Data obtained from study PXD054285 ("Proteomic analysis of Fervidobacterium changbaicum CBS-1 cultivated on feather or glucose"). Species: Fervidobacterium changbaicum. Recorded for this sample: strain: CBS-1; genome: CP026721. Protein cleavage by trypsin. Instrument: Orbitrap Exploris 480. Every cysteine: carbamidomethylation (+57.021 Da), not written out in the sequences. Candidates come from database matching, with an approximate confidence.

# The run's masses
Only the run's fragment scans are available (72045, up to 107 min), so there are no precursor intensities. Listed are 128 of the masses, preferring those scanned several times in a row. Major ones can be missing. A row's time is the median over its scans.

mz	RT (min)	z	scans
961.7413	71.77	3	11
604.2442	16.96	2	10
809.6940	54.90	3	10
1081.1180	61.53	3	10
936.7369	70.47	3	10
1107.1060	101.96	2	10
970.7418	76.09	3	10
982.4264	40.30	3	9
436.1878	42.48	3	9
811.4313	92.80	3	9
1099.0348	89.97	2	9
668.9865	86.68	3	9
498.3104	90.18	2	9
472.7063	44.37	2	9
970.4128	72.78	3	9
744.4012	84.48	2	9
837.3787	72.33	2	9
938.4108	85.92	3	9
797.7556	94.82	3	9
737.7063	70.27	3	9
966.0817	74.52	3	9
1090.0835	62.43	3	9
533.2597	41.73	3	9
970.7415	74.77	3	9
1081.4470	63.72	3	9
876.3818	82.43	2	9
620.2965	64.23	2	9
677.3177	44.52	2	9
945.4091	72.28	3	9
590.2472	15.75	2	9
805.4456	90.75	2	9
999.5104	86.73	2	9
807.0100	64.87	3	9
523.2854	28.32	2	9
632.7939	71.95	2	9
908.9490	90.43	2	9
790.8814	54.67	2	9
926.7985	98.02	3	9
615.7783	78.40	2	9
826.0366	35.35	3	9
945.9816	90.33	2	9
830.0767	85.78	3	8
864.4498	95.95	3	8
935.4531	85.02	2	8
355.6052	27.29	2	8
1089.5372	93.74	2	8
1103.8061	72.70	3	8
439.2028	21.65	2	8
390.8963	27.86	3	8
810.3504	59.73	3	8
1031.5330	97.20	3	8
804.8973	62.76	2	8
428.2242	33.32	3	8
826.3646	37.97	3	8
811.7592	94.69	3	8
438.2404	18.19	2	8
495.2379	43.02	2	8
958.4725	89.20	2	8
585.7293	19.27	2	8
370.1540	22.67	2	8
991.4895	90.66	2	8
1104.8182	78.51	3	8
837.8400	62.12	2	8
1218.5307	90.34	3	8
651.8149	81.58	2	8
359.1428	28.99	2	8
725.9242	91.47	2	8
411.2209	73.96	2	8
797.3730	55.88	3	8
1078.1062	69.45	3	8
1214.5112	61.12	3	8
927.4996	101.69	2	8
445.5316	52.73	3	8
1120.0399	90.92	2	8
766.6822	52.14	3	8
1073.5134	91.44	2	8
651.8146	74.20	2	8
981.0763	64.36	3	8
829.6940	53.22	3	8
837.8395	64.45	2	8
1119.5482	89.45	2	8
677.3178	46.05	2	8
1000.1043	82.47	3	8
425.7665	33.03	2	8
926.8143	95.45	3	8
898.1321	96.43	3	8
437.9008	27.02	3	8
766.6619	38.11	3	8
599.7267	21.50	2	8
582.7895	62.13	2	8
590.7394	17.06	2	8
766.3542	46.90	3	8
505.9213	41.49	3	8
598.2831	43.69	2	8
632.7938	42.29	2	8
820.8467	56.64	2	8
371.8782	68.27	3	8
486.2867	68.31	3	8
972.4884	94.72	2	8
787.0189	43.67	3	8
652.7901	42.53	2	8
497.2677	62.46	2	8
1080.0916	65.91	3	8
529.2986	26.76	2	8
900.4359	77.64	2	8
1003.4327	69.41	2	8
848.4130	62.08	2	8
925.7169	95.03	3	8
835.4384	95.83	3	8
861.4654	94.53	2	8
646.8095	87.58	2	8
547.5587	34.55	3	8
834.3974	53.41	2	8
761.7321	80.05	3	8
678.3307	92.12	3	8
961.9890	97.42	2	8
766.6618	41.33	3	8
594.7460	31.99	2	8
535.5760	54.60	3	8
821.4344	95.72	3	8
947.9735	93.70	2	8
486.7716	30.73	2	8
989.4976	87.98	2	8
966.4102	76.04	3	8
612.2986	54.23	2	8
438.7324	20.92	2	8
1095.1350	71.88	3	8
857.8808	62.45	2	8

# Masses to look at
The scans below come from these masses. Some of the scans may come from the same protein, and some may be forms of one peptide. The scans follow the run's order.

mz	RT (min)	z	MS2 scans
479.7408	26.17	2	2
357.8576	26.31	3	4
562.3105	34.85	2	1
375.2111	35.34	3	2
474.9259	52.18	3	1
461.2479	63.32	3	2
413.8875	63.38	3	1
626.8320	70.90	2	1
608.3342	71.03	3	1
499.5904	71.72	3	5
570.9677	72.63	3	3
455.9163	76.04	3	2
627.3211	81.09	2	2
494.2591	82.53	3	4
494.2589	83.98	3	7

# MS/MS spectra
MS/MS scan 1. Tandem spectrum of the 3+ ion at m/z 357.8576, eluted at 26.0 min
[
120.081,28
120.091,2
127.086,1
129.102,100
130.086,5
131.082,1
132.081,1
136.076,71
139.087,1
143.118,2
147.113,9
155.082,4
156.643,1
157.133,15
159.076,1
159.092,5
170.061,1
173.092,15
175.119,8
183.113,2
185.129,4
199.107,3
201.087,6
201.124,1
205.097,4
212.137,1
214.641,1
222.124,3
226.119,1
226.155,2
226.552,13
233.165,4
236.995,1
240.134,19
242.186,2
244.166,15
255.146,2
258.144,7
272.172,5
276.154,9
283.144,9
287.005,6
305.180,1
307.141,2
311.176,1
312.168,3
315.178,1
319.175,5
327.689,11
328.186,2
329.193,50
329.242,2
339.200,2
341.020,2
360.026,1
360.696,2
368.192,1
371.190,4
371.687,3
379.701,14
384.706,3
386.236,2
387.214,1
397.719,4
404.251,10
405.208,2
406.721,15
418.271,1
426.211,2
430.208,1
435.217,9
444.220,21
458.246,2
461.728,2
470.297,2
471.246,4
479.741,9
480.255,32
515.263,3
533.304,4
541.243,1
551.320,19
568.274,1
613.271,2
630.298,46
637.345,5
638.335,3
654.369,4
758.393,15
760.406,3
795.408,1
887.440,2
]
Peak annotations: a2 157.133 | Imm-W 159.092 | y1 175.119 | b2 185.129 | y2-NH3 255.146 | y2 272.172 | y5-NH3++ 307.141 | y3-NH3 312.168 | y3 329.193 | y6-NH3++ 371.190 | y6++ 379.701 | y4-H2O 426.211 | internal KWD 430.208 | y7-H2O++ 435.217 | y4 444.220 | y8++ 479.741 | internal AEKW 515.263 | y5-NH3 613.271 | y5 630.298 | y6 758.393 | y7 887.440
Candidates: {"LAEKWDGPR": "50%", "IAEKWDGPR": "50%"}
Protein: Peptide ABC transporter substrate-binding protein (CBS1_06675, A0ABX5QSF3)

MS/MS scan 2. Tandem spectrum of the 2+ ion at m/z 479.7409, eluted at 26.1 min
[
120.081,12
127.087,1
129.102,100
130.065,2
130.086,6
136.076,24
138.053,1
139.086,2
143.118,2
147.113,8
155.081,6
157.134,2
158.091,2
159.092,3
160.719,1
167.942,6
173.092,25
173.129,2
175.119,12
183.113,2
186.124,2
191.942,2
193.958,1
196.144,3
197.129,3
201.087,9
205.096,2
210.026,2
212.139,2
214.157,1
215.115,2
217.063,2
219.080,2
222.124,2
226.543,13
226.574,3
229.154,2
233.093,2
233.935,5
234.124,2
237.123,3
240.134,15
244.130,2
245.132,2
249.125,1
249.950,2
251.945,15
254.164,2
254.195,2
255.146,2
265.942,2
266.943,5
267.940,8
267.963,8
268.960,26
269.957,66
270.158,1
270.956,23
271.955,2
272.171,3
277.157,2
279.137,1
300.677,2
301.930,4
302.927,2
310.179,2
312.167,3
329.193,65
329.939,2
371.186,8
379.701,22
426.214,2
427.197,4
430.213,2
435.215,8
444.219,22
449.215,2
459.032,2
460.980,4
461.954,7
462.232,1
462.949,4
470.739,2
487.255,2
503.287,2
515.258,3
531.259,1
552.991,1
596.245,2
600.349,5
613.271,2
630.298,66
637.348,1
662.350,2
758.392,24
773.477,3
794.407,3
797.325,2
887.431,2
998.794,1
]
Peak annotations: y1-NH3 158.091 | Imm-W 159.092 | a2 173.092 | y1 175.119 | b2 201.087 | y2-NH3 255.146 | y2 272.171 | y3-NH3 312.167 | y3 329.193 | y6-NH3++ 371.186 | y6++ 379.701 | y4-H2O 426.214 | y4-NH3 427.197 | y7-H2O++ 435.215 | y4 444.219 | precursor-H2O++ 470.739 | b4 515.258 | y6 758.392 | y7 887.431
Candidates: {"AEKWDGPR": "99%"}
Protein: Peptide ABC transporter substrate-binding protein (CBS1_06675, A0ABX5QSF3)

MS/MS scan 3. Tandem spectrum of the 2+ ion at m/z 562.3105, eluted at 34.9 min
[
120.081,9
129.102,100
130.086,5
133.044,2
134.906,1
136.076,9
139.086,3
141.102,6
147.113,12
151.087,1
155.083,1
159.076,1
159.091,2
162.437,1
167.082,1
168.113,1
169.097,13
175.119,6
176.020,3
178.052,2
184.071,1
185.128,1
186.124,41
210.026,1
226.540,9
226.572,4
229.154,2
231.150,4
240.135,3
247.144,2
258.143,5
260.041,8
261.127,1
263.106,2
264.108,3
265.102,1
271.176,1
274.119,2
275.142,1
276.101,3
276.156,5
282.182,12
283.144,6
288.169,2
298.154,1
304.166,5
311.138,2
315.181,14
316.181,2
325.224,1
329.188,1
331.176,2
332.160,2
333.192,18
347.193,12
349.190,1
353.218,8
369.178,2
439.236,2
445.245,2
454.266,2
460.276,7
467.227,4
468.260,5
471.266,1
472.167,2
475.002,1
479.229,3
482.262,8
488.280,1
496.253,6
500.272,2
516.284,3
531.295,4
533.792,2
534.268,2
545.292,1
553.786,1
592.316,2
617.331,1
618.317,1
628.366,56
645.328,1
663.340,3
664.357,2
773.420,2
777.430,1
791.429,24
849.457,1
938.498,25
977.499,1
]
Peak annotations: Imm-F 120.081 | y1-H2O 129.102 | y1-NH3 130.086 | Imm-Y 136.076 | y1 147.113 | b2-H2O 168.113 | b2-NH3 169.097 | internal AL 185.128 | b2 186.124 | y2-H2O 258.143 | y2 276.156 | internal PAL 282.182 | internal FY-CO 283.144 | internal FY 311.138 | b3-H2O 315.181 | internal YPA 332.160 | b3 333.192 | y3 347.193 | internal PALA 353.218 | internal KFY 439.236 | internal YPAL 445.245 | y4 460.276 | a4 468.260 | b4-NH3 479.229 | internal PALAE 482.262 | b4 496.253 | y6 628.366 | y7-H2O 773.420 | b7 777.430 | y7 791.429 | y8 938.498
Candidates: {"GKFYPALAEK": "99%"}
Protein: Peptide ABC transporter substrate-binding protein (CBS1_06675, A0ABX5QSF3)

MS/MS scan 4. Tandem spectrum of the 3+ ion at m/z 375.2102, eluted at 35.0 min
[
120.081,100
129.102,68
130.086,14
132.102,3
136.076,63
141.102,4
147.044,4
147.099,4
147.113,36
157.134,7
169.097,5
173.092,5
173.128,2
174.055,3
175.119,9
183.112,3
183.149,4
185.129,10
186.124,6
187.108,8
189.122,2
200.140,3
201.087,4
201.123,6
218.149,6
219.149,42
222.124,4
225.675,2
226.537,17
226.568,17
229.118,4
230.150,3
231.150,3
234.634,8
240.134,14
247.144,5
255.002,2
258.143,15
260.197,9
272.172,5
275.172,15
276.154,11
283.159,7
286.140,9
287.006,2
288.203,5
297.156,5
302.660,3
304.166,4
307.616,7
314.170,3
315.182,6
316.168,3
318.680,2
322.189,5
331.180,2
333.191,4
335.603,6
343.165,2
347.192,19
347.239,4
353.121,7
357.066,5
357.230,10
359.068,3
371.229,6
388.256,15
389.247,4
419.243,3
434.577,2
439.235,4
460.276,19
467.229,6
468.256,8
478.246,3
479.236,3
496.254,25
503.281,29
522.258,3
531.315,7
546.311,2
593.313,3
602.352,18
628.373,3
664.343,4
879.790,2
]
The same neutral mass as scan 3, in a different charge state and at about the same time. Shared peaks include that scan's b2, b3, b4, y1, y2, y3, y4 and y6.
Peak annotations: Imm-F 120.081 | y1-H2O 129.102 | y1-NH3 130.086 | Imm-Y 136.076 | y1 147.113 | internal AL-CO 157.134 | b2-NH3 169.097 | internal AE-CO 173.092 | internal AL 185.129 | b2 186.124 | internal AE 201.087 | y2-H2O 258.143 | y2 276.154 | b5++ 297.156 | internal LAE 314.170 | b3-H2O 315.182 | b3-NH3 316.168 | b3 333.191 | y3 347.192 | internal KFY 439.235 | y4 460.276 | a4 468.256 | b4-H2O 478.246 | b4 496.254 | y5 531.315 | b5 593.313 | y6 628.373 | b6 664.343
Candidates: {"GKFYPALAEK": "99%"}
Protein: Peptide ABC transporter substrate-binding protein (CBS1_06675, A0ABX5QSF3)

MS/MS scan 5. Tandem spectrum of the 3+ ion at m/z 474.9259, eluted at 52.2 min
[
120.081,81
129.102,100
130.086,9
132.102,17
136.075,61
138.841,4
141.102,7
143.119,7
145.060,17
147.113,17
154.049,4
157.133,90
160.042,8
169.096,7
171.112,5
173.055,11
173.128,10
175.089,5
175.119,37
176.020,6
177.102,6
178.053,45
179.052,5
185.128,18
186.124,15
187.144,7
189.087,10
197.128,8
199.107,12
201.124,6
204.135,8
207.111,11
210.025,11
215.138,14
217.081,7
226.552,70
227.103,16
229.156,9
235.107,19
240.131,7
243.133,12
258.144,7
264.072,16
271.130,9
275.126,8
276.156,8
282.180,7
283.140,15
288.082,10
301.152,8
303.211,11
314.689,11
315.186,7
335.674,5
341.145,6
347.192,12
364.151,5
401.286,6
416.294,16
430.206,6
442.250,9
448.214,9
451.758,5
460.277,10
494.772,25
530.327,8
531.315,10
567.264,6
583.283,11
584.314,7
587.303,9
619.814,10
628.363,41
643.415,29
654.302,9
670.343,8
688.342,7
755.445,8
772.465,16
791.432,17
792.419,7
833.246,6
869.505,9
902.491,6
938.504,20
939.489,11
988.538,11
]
Relative to scan 4, the neutral mass is about 299.15 Da heavier. The peaks in common include that scan's y1, y2, y3, y4, y5 and y6.
Peak annotations: Imm-F 120.081 | y1-H2O 129.102 | y1-NH3 130.086 | Imm-Y 136.075 | y1 147.113 | a2 157.133 | b2 185.128 | y2-H2O 258.144 | y2 276.156 | internal PAL 282.180 | internal DGK 301.152 | y6++ 314.689 | y3 347.192 | y4 460.277 | y5 531.315 | y11++ 619.814 | y6 628.363 | y7 791.432 | y8 938.504
Candidates: {"AIDGKFYPALAEK": "99%"}
Protein: Peptide ABC transporter substrate-binding protein (CBS1_06675, A0ABX5QSF3)

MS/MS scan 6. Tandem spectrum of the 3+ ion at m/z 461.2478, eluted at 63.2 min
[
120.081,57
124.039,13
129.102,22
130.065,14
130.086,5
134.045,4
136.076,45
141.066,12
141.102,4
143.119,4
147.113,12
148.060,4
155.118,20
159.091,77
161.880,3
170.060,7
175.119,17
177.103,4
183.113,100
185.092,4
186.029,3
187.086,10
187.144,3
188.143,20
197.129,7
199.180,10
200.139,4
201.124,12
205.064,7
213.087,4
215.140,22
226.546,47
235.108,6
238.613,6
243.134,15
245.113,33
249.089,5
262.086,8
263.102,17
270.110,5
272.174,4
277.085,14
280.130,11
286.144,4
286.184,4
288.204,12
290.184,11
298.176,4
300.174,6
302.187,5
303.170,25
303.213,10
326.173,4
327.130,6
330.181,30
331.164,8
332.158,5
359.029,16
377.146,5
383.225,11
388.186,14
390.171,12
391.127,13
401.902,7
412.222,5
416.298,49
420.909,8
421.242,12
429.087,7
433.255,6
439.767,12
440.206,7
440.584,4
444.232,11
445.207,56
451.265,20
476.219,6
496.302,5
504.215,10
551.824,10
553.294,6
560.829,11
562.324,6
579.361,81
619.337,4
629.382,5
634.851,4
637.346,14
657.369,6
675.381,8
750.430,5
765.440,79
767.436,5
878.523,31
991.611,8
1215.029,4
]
Peak annotations: y1-H2O 129.102 | y1-NH3 130.086 | Imm-Y 136.076 | y1 147.113 | Imm-W 159.091 | y3-NH3++ 200.139 | b3 262.086 | y2-NH3 286.184 | y4++ 290.184 | y2 303.213 | b4-CH4SO 327.130 | y5++ 383.225 | internal M(ox)EI 390.171 | b4 391.127 | y3 416.298 | internal YLR 433.255 | y6++ 439.767 | a5 476.219 | y7++ 496.302 | b5 504.215 | y8-H2O++ 551.824 | b6-CH4SO 553.294 | y8++ 560.829 | y4 579.361 | internal WYLR 619.337 | y5 765.440 | y6 878.523 | y7 991.611
Candidates: {"GGM(ox)EIIWYLRK": "50%", "GGM(ox)EIIWYIRK": "50%"}
Protein: Peptide ABC transporter substrate-binding protein (CBS1_06675, A0ABX5QSF3)

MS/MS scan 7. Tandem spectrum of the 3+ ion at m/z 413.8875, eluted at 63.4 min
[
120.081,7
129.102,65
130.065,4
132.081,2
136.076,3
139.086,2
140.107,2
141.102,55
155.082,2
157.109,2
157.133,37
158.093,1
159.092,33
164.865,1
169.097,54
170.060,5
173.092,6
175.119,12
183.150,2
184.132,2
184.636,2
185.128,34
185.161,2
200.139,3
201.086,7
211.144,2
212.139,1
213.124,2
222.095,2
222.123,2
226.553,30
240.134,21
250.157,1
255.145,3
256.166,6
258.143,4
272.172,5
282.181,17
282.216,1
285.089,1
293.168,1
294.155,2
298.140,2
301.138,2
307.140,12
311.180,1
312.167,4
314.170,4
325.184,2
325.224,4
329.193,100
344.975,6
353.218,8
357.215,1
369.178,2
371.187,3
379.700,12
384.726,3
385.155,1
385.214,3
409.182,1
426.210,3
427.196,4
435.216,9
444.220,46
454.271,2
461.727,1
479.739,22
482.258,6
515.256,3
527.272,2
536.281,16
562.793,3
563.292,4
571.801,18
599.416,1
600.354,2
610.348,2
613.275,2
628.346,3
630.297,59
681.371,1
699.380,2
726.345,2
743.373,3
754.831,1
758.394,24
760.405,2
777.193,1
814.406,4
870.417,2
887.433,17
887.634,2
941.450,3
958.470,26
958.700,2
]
Peak annotations: a2 141.102 | internal GP 155.082 | y1-H2O 157.109 | internal AL-CO 157.133 | y1-NH3 158.093 | Imm-W 159.092 | b2 169.097 | internal AE-CO 173.092 | y1 175.119 | internal AL 185.128 | internal AE 201.086 | internal EK-H2O 240.134 | y2-NH3 255.145 | internal ALA 256.166 | internal EK 258.143 | y2 272.172 | b3 282.181 | y5-NH3++ 307.140 | y3-H2O 311.180 | y3-NH3 312.167 | internal LAE 314.170 | a4 325.224 | y3 329.193 | b4 353.218 | y6-NH3++ 371.187 | y6++ 379.700 | y4-H2O 426.210 | y4-NH3 427.196 | y7-H2O++ 435.216 | y4 444.220 | y8++ 479.739 | b5 482.258 | y9-H2O++ 527.272 | y9++ 536.281 | y10-H2O++ 562.793 | y10-NH3++ 563.292 | y10++ 571.801 | b6 610.348 | y5-NH3 613.275 | y5 630.297 | y6 758.394 | y7-NH3 870.417 | y7 887.433 | y8-NH3 941.450 | y8 958.470
Candidates: {"PALAEKWDGPR": "50%", "PAIAEKWDGPR": "50%"}
Protein: Peptide ABC transporter substrate-binding protein (CBS1_06675, A0ABX5QSF3)

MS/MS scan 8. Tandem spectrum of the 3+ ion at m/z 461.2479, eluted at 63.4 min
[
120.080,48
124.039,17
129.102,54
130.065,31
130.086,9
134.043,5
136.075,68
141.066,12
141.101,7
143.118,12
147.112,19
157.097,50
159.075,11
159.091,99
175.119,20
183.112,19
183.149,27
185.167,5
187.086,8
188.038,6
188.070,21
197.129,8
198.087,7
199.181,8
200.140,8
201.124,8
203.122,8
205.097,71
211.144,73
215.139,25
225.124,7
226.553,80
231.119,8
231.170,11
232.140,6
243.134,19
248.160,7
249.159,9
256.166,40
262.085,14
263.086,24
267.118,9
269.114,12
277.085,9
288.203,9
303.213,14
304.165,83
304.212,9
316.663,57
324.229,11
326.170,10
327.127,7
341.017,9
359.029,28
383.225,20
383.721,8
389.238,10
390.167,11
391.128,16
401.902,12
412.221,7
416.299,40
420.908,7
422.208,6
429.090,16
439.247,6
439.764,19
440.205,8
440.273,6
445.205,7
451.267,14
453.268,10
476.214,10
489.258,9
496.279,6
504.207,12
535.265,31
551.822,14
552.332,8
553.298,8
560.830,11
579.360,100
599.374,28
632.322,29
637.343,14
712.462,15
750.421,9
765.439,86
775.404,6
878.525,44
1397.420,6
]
Peak annotations: y1-H2O 129.102 | y1-NH3 130.086 | Imm-Y 136.075 | y1 147.112 | Imm-W 159.091 | b3-CH4SO 198.087 | y3-NH3++ 200.140 | b3 262.085 | y2 303.213 | b4-CH4SO 327.127 | y5++ 383.225 | internal M(ox)EI 390.167 | b4 391.128 | y3 416.299 | y6++ 439.764 | a5 476.214 | b5 504.207 | y8-H2O++ 551.822 | b6-CH4SO 553.298 | y8++ 560.830 | y4 579.360 | y5 765.439 | y6 878.525
Candidates: {"GGM(ox)EIIWYLRK": "50%", "GGM(ox)EIIWYIRK": "50%"}
Protein: Peptide ABC transporter substrate-binding protein (CBS1_06675, A0ABX5QSF3)

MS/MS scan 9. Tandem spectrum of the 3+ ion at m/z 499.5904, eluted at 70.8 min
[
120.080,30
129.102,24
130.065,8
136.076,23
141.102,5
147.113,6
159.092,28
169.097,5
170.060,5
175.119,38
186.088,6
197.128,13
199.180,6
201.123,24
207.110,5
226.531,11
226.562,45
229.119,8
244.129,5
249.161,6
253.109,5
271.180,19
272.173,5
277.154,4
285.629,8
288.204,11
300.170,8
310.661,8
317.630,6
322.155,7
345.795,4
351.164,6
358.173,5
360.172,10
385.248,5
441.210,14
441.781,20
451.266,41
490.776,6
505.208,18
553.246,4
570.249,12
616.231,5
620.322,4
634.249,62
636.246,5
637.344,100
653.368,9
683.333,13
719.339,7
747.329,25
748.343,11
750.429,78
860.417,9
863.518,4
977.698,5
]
Peak annotations: Imm-Y 136.076 | Imm-W 159.092 | y1 175.119 | b2 244.129 | internal YL-CO 249.161 | b5++ 253.109 | y2-NH3 271.180 | internal IW-CO 272.173 | internal YL 277.154 | y2 288.204 | internal IW 300.170 | y4-NH3++ 310.661 | b6++ 317.630 | b4 358.173 | b5-CH4SO 441.210 | y3 451.266 | b5 505.208 | b6-CH4SO 570.249 | y4-NH3 620.322 | b6 634.249 | y4 637.344 | b7-CH4SO 683.333 | a7 719.339 | b7 747.329 | y5 750.429 | b8 860.417 | y6 863.518
Candidates: {"KDGGM(ox)EIIWYLR": "50%", "KDGGM(ox)EIIWYIR": "50%"}
Protein: Peptide ABC transporter substrate-binding protein (CBS1_06675, A0ABX5QSF3)

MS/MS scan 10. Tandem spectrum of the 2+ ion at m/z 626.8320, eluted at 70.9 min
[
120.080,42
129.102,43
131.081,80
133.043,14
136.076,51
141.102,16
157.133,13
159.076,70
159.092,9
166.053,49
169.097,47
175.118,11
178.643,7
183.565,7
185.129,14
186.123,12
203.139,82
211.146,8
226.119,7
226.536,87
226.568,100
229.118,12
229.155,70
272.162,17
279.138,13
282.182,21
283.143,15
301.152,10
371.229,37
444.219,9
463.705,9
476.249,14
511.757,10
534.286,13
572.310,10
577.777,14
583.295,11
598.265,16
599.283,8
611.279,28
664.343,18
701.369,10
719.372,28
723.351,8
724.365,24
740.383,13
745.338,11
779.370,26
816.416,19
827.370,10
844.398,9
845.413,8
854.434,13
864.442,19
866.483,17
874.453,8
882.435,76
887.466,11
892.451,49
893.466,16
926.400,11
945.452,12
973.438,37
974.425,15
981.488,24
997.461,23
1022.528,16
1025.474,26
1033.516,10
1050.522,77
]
Peak annotations: Imm-F 120.080 | a2 131.081 | Imm-Y 136.076 | b2 159.076 | y2-H2O 185.129 | y2 203.139 | b3 272.162 | internal PAL 282.182 | internal DGK 301.152 | y4 371.229 | y5 534.286 | b6 572.310 | b7-H2O 701.369 | b7 719.372 | b8-H2O 864.442 | y8 866.483 | b8 882.435 | y9 981.488 | a10 1022.528 | b10-NH3 1033.516 | b10 1050.522
Candidates: {"SAIDGKFYPALA": "99%"}
Protein: Peptide ABC transporter substrate-binding protein (CBS1_06675, A0ABX5QSF3)

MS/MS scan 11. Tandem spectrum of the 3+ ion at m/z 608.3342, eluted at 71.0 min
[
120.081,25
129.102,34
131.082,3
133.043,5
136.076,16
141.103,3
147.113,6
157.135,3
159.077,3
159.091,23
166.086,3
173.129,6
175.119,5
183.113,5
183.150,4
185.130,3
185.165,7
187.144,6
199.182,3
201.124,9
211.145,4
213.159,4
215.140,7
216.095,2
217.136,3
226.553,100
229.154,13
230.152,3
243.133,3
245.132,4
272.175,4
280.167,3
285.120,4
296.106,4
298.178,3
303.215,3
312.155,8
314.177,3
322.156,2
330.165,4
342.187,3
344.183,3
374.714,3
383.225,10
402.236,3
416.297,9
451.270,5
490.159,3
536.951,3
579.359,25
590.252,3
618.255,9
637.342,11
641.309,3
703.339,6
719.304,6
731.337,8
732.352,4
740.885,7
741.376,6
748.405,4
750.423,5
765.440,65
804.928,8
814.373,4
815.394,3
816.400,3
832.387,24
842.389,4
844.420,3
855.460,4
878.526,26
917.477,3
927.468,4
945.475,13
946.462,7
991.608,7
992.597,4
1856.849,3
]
Peak annotations: y1-H2O 129.102 | Imm-Y 136.076 | y1 147.113 | Imm-W 159.091 | a2 187.144 | b2 215.140 | internal TK 230.152 | internal EI 243.133 | y2 303.215 | y5-NH3++ 374.714 | y5++ 383.225 | y3 416.297 | y4 579.359 | b7 703.339 | y12++ 740.885 | y5-NH3 748.405 | y5 765.440 | y13++ 804.928 | b8-H2O 814.373 | b8 832.387 | y14++ 855.460 | y6 878.526 | a9 917.477 | b9-H2O 927.468 | b9 945.475 | y7 991.608
Candidates: {"LTKDGGMEIIWYLRK": "50%", "LTKDGGMEIIWYIRK": "50%"}
Protein: Peptide ABC transporter substrate-binding protein (CBS1_06675, A0ABX5QSF3)

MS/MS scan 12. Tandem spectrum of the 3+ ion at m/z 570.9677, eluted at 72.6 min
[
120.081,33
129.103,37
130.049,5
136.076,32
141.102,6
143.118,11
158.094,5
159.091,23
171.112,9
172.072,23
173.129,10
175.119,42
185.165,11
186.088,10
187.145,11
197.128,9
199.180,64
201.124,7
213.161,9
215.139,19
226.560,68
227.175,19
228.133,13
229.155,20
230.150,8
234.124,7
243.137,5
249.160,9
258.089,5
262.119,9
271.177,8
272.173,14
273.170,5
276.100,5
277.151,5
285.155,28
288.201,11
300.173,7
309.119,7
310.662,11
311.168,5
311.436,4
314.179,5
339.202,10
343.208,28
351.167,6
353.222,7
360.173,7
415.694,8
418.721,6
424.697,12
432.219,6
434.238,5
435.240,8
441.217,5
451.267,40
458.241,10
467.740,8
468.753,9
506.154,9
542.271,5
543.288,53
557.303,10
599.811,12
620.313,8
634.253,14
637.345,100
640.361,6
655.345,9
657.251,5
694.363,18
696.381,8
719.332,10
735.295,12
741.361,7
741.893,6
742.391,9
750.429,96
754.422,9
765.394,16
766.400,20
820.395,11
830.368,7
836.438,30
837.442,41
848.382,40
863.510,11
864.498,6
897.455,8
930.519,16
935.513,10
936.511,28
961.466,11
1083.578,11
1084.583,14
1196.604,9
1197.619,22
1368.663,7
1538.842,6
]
Peak annotations: Imm-Y 136.076 | y1-NH3 158.094 | Imm-W 159.091 | y1 175.119 | a2 187.145 | b2-H2O 197.128 | b2 215.139 | y2-NH3 271.177 | y2 288.201 | y4-NH3++ 310.662 | b7-H2O++ 351.167 | b7++ 360.173 | b8++ 424.697 | y3-NH3 434.238 | y3 451.267 | y4-NH3 620.313 | y4 637.345 | b7-CH4SO 655.345 | b7 719.332 | y5 750.429 | b8-H2O 830.368 | b8 848.382 | y6 863.510 | b9 961.466 | y9 1196.604 | y11 1368.663
Candidates: {"LTKDGGM(ox)EIIWYLR": "50%", "LTKDGGM(ox)EIIWYIR": "50%"}
Protein: Peptide ABC transporter substrate-binding protein (CBS1_06675, A0ABX5QSF3)
Apparently also in the isolation window: ILNGINFVAAHVDAPR, 3+, precursor 569.65. Ions: b2 227.175 | y2 272.173 | y3 343.208 | y5 557.303 | y6 694.363 | y7 765.394 | y8 836.438

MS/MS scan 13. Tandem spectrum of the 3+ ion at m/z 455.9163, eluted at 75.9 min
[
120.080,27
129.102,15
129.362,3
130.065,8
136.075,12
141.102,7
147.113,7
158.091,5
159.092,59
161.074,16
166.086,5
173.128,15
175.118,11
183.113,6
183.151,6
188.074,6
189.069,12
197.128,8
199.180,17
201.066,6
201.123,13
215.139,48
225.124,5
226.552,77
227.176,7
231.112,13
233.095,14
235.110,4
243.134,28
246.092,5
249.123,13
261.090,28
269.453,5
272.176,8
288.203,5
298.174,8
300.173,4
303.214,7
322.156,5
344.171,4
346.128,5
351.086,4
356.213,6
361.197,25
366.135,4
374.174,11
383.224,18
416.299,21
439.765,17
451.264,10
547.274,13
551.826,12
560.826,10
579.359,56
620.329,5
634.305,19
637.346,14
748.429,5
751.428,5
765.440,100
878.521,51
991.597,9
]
Peak annotations: y1-H2O 129.102 | Imm-Y 136.075 | y1 147.113 | Imm-W 159.092 | b3 246.092 | y2 303.214 | internal MEI 374.174 | y5++ 383.224 | y3 416.299 | y6++ 439.765 | y8-H2O++ 551.826 | y8++ 560.826 | y4 579.359 | y5 765.440 | y6 878.521 | y7 991.597
Candidates: {"GGMEIIWYLRK": "50%", "GGMEIIWYIRK": "50%"}
Protein: Peptide ABC transporter substrate-binding protein (CBS1_06675, A0ABX5QSF3)

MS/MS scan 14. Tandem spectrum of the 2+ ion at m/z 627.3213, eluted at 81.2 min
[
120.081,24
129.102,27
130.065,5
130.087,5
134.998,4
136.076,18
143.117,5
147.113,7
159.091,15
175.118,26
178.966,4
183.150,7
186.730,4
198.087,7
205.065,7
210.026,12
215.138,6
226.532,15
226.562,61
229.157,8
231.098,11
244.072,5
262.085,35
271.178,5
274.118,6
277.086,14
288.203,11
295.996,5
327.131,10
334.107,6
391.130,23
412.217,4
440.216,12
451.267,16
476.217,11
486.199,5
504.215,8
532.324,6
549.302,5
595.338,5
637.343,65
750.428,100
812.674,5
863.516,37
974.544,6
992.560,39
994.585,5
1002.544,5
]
Peak annotations: Imm-Y 136.076 | Imm-W 159.091 | y1 175.118 | b3-CH4SO 198.087 | internal GM(ox) 205.065 | b3-H2O 244.072 | b3 262.085 | y2-NH3 271.178 | internal M(ox)E 277.086 | y2 288.203 | b4-CH4SO 327.131 | internal GM(ox)E 334.107 | b4 391.130 | b5-CH4SO 440.216 | y3 451.267 | a5 476.217 | b5-H2O 486.199 | b5 504.215 | y4 637.343 | y5 750.428 | y6 863.516 | y7-H2O 974.544 | y7 992.560
Candidates: {"GGM(ox)EIIWYLR": "50%", "GGM(ox)EIIWYIR": "50%"}
Protein: Peptide ABC transporter substrate-binding protein (CBS1_06675, A0ABX5QSF3)

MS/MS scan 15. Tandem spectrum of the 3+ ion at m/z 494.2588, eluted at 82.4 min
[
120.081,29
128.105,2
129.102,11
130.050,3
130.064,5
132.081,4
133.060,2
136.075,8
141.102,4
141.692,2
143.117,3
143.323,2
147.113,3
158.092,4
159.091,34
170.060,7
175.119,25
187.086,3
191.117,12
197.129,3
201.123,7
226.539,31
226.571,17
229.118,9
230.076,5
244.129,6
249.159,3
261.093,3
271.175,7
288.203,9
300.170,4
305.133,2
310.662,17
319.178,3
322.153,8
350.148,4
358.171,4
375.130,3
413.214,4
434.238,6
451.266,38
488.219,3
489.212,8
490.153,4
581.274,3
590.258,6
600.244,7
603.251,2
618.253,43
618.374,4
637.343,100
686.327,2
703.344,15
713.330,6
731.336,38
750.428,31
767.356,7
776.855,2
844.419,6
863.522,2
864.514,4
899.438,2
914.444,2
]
Peak annotations: Imm-Y 136.075 | y1-NH3 158.092 | Imm-W 159.091 | y1 175.119 | internal DGG 230.076 | b2 244.129 | y2-NH3 271.175 | y2 288.203 | internal IW 300.170 | y4-NH3++ 310.662 | y4++ 319.178 | internal WY-CO 322.153 | internal WY 350.148 | b4 358.171 | internal GGME 375.130 | y10+++ 413.214 | y3-NH3 434.238 | y3 451.266 | b5 489.212 | a6 590.258 | b6-H2O 600.244 | b6 618.253 | y4 637.343 | a7 703.344 | b7-H2O 713.330 | b7 731.336 | y5 750.428 | b8 844.419
Candidates: {"KDGGMEIIWYLR": "50%", "KDGGMEIIWYIR": "50%"}
Protein: Peptide ABC transporter substrate-binding protein (CBS1_06675, A0ABX5QSF3)

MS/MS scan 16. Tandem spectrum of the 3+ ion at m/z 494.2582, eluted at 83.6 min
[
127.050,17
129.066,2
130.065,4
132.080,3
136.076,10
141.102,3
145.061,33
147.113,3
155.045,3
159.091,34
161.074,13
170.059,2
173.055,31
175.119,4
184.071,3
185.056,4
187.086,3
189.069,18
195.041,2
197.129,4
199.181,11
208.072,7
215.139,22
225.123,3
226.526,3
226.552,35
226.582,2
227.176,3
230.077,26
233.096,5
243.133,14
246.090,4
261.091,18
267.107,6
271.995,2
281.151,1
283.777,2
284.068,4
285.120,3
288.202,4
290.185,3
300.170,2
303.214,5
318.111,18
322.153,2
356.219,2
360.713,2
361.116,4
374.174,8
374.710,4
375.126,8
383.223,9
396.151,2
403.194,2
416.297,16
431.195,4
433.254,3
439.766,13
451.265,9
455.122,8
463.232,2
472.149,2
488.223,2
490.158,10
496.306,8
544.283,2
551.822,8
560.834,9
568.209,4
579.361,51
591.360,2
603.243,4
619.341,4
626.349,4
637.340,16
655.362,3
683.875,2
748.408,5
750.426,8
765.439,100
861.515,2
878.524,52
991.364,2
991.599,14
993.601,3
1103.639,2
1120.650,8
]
Peak annotations: Imm-Y 136.076 | a2 145.061 | y1 147.113 | b2-H2O 155.045 | Imm-W 159.091 | internal GM-CO 161.074 | b2 173.055 | internal GM 189.069 | internal II-CO 199.181 | internal EI-CO 215.139 | internal EI-H2O 225.123 | internal II 227.176 | b3 230.077 | internal ME-CO 233.096 | internal EI 243.133 | internal GGM 246.090 | internal ME 261.091 | y4++ 290.185 | internal IW 300.170 | y2 303.214 | internal GME 318.111 | internal EII 356.219 | b4 361.116 | internal MEI 374.174 | y5-NH3++ 374.710 | y5++ 383.223 | y3 416.297 | internal GMEI 431.195 | internal YLR 433.254 | y6++ 439.766 | internal IWY 463.232 | b5-H2O 472.149 | b5 490.158 | y7++ 496.306 | y8-H2O++ 551.822 | y8++ 560.834 | y4 579.361 | b6 603.243 | y9++ 626.349 | y5-NH3 748.408 | y5 765.439 | y6 878.524 | y7 991.599 | y8 1120.650
Candidates: {"DGGMEIIWYLRK": "50%", "DGGMEIIWYIRK": "50%"}
Protein: Peptide ABC transporter substrate-binding protein (CBS1_06675, A0ABX5QSF3)

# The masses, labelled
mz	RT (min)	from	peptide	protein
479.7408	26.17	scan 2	AEKWDGPR	Peptide ABC transporter substrate-binding protein (A0ABX5QSF3)
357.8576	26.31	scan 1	LAEKWDGPR (I or L uncertain)	Peptide ABC transporter substrate-binding protein (A0ABX5QSF3)
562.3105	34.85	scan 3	GKFYPALAEK	Peptide ABC transporter substrate-binding protein (A0ABX5QSF3)
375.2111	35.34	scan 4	GKFYPALAEK	Peptide ABC transporter substrate-binding protein (A0ABX5QSF3)
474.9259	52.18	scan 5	AIDGKFYPALAEK	Peptide ABC transporter substrate-binding protein (A0ABX5QSF3)
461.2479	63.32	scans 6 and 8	GGM(ox)EIIWYLRK (I or L uncertain)	Peptide ABC transporter substrate-binding protein (A0ABX5QSF3)
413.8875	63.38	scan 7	PALAEKWDGPR (I or L uncertain)	Peptide ABC transporter substrate-binding protein (A0ABX5QSF3)
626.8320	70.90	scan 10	SAIDGKFYPALA	Peptide ABC transporter substrate-binding protein (A0ABX5QSF3)
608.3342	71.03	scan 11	LTKDGGMEIIWYLRK (I or L uncertain)	Peptide ABC transporter substrate-binding protein (A0ABX5QSF3)
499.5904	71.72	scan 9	KDGGM(ox)EIIWYLR (I or L uncertain)	Peptide ABC transporter substrate-binding protein (A0ABX5QSF3)
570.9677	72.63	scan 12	LTKDGGM(ox)EIIWYLR (I or L uncertain)	Peptide ABC transporter substrate-binding protein (A0ABX5QSF3)
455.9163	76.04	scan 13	GGMEIIWYLRK (I or L uncertain)	Peptide ABC transporter substrate-binding protein (A0ABX5QSF3)
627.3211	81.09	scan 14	GGM(ox)EIIWYLR (I or L uncertain)	Peptide ABC transporter substrate-binding protein (A0ABX5QSF3)
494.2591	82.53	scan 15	KDGGMEIIWYLR (I or L uncertain)	Peptide ABC transporter substrate-binding protein (A0ABX5QSF3)
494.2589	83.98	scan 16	DGGMEIIWYLRK (I or L uncertain)	Peptide ABC transporter substrate-binding protein (A0ABX5QSF3)

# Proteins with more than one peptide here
- Scans 1, 2, 3, 4, 5, 6, 7, 8, 9, 10, 11, 12, 13, 14, 15 and 16: 12 peptides of Peptide ABC transporter substrate-binding protein (CBS1_06675, A0ABX5QSF3). These scans cover residues 73-106 of its 582 residues.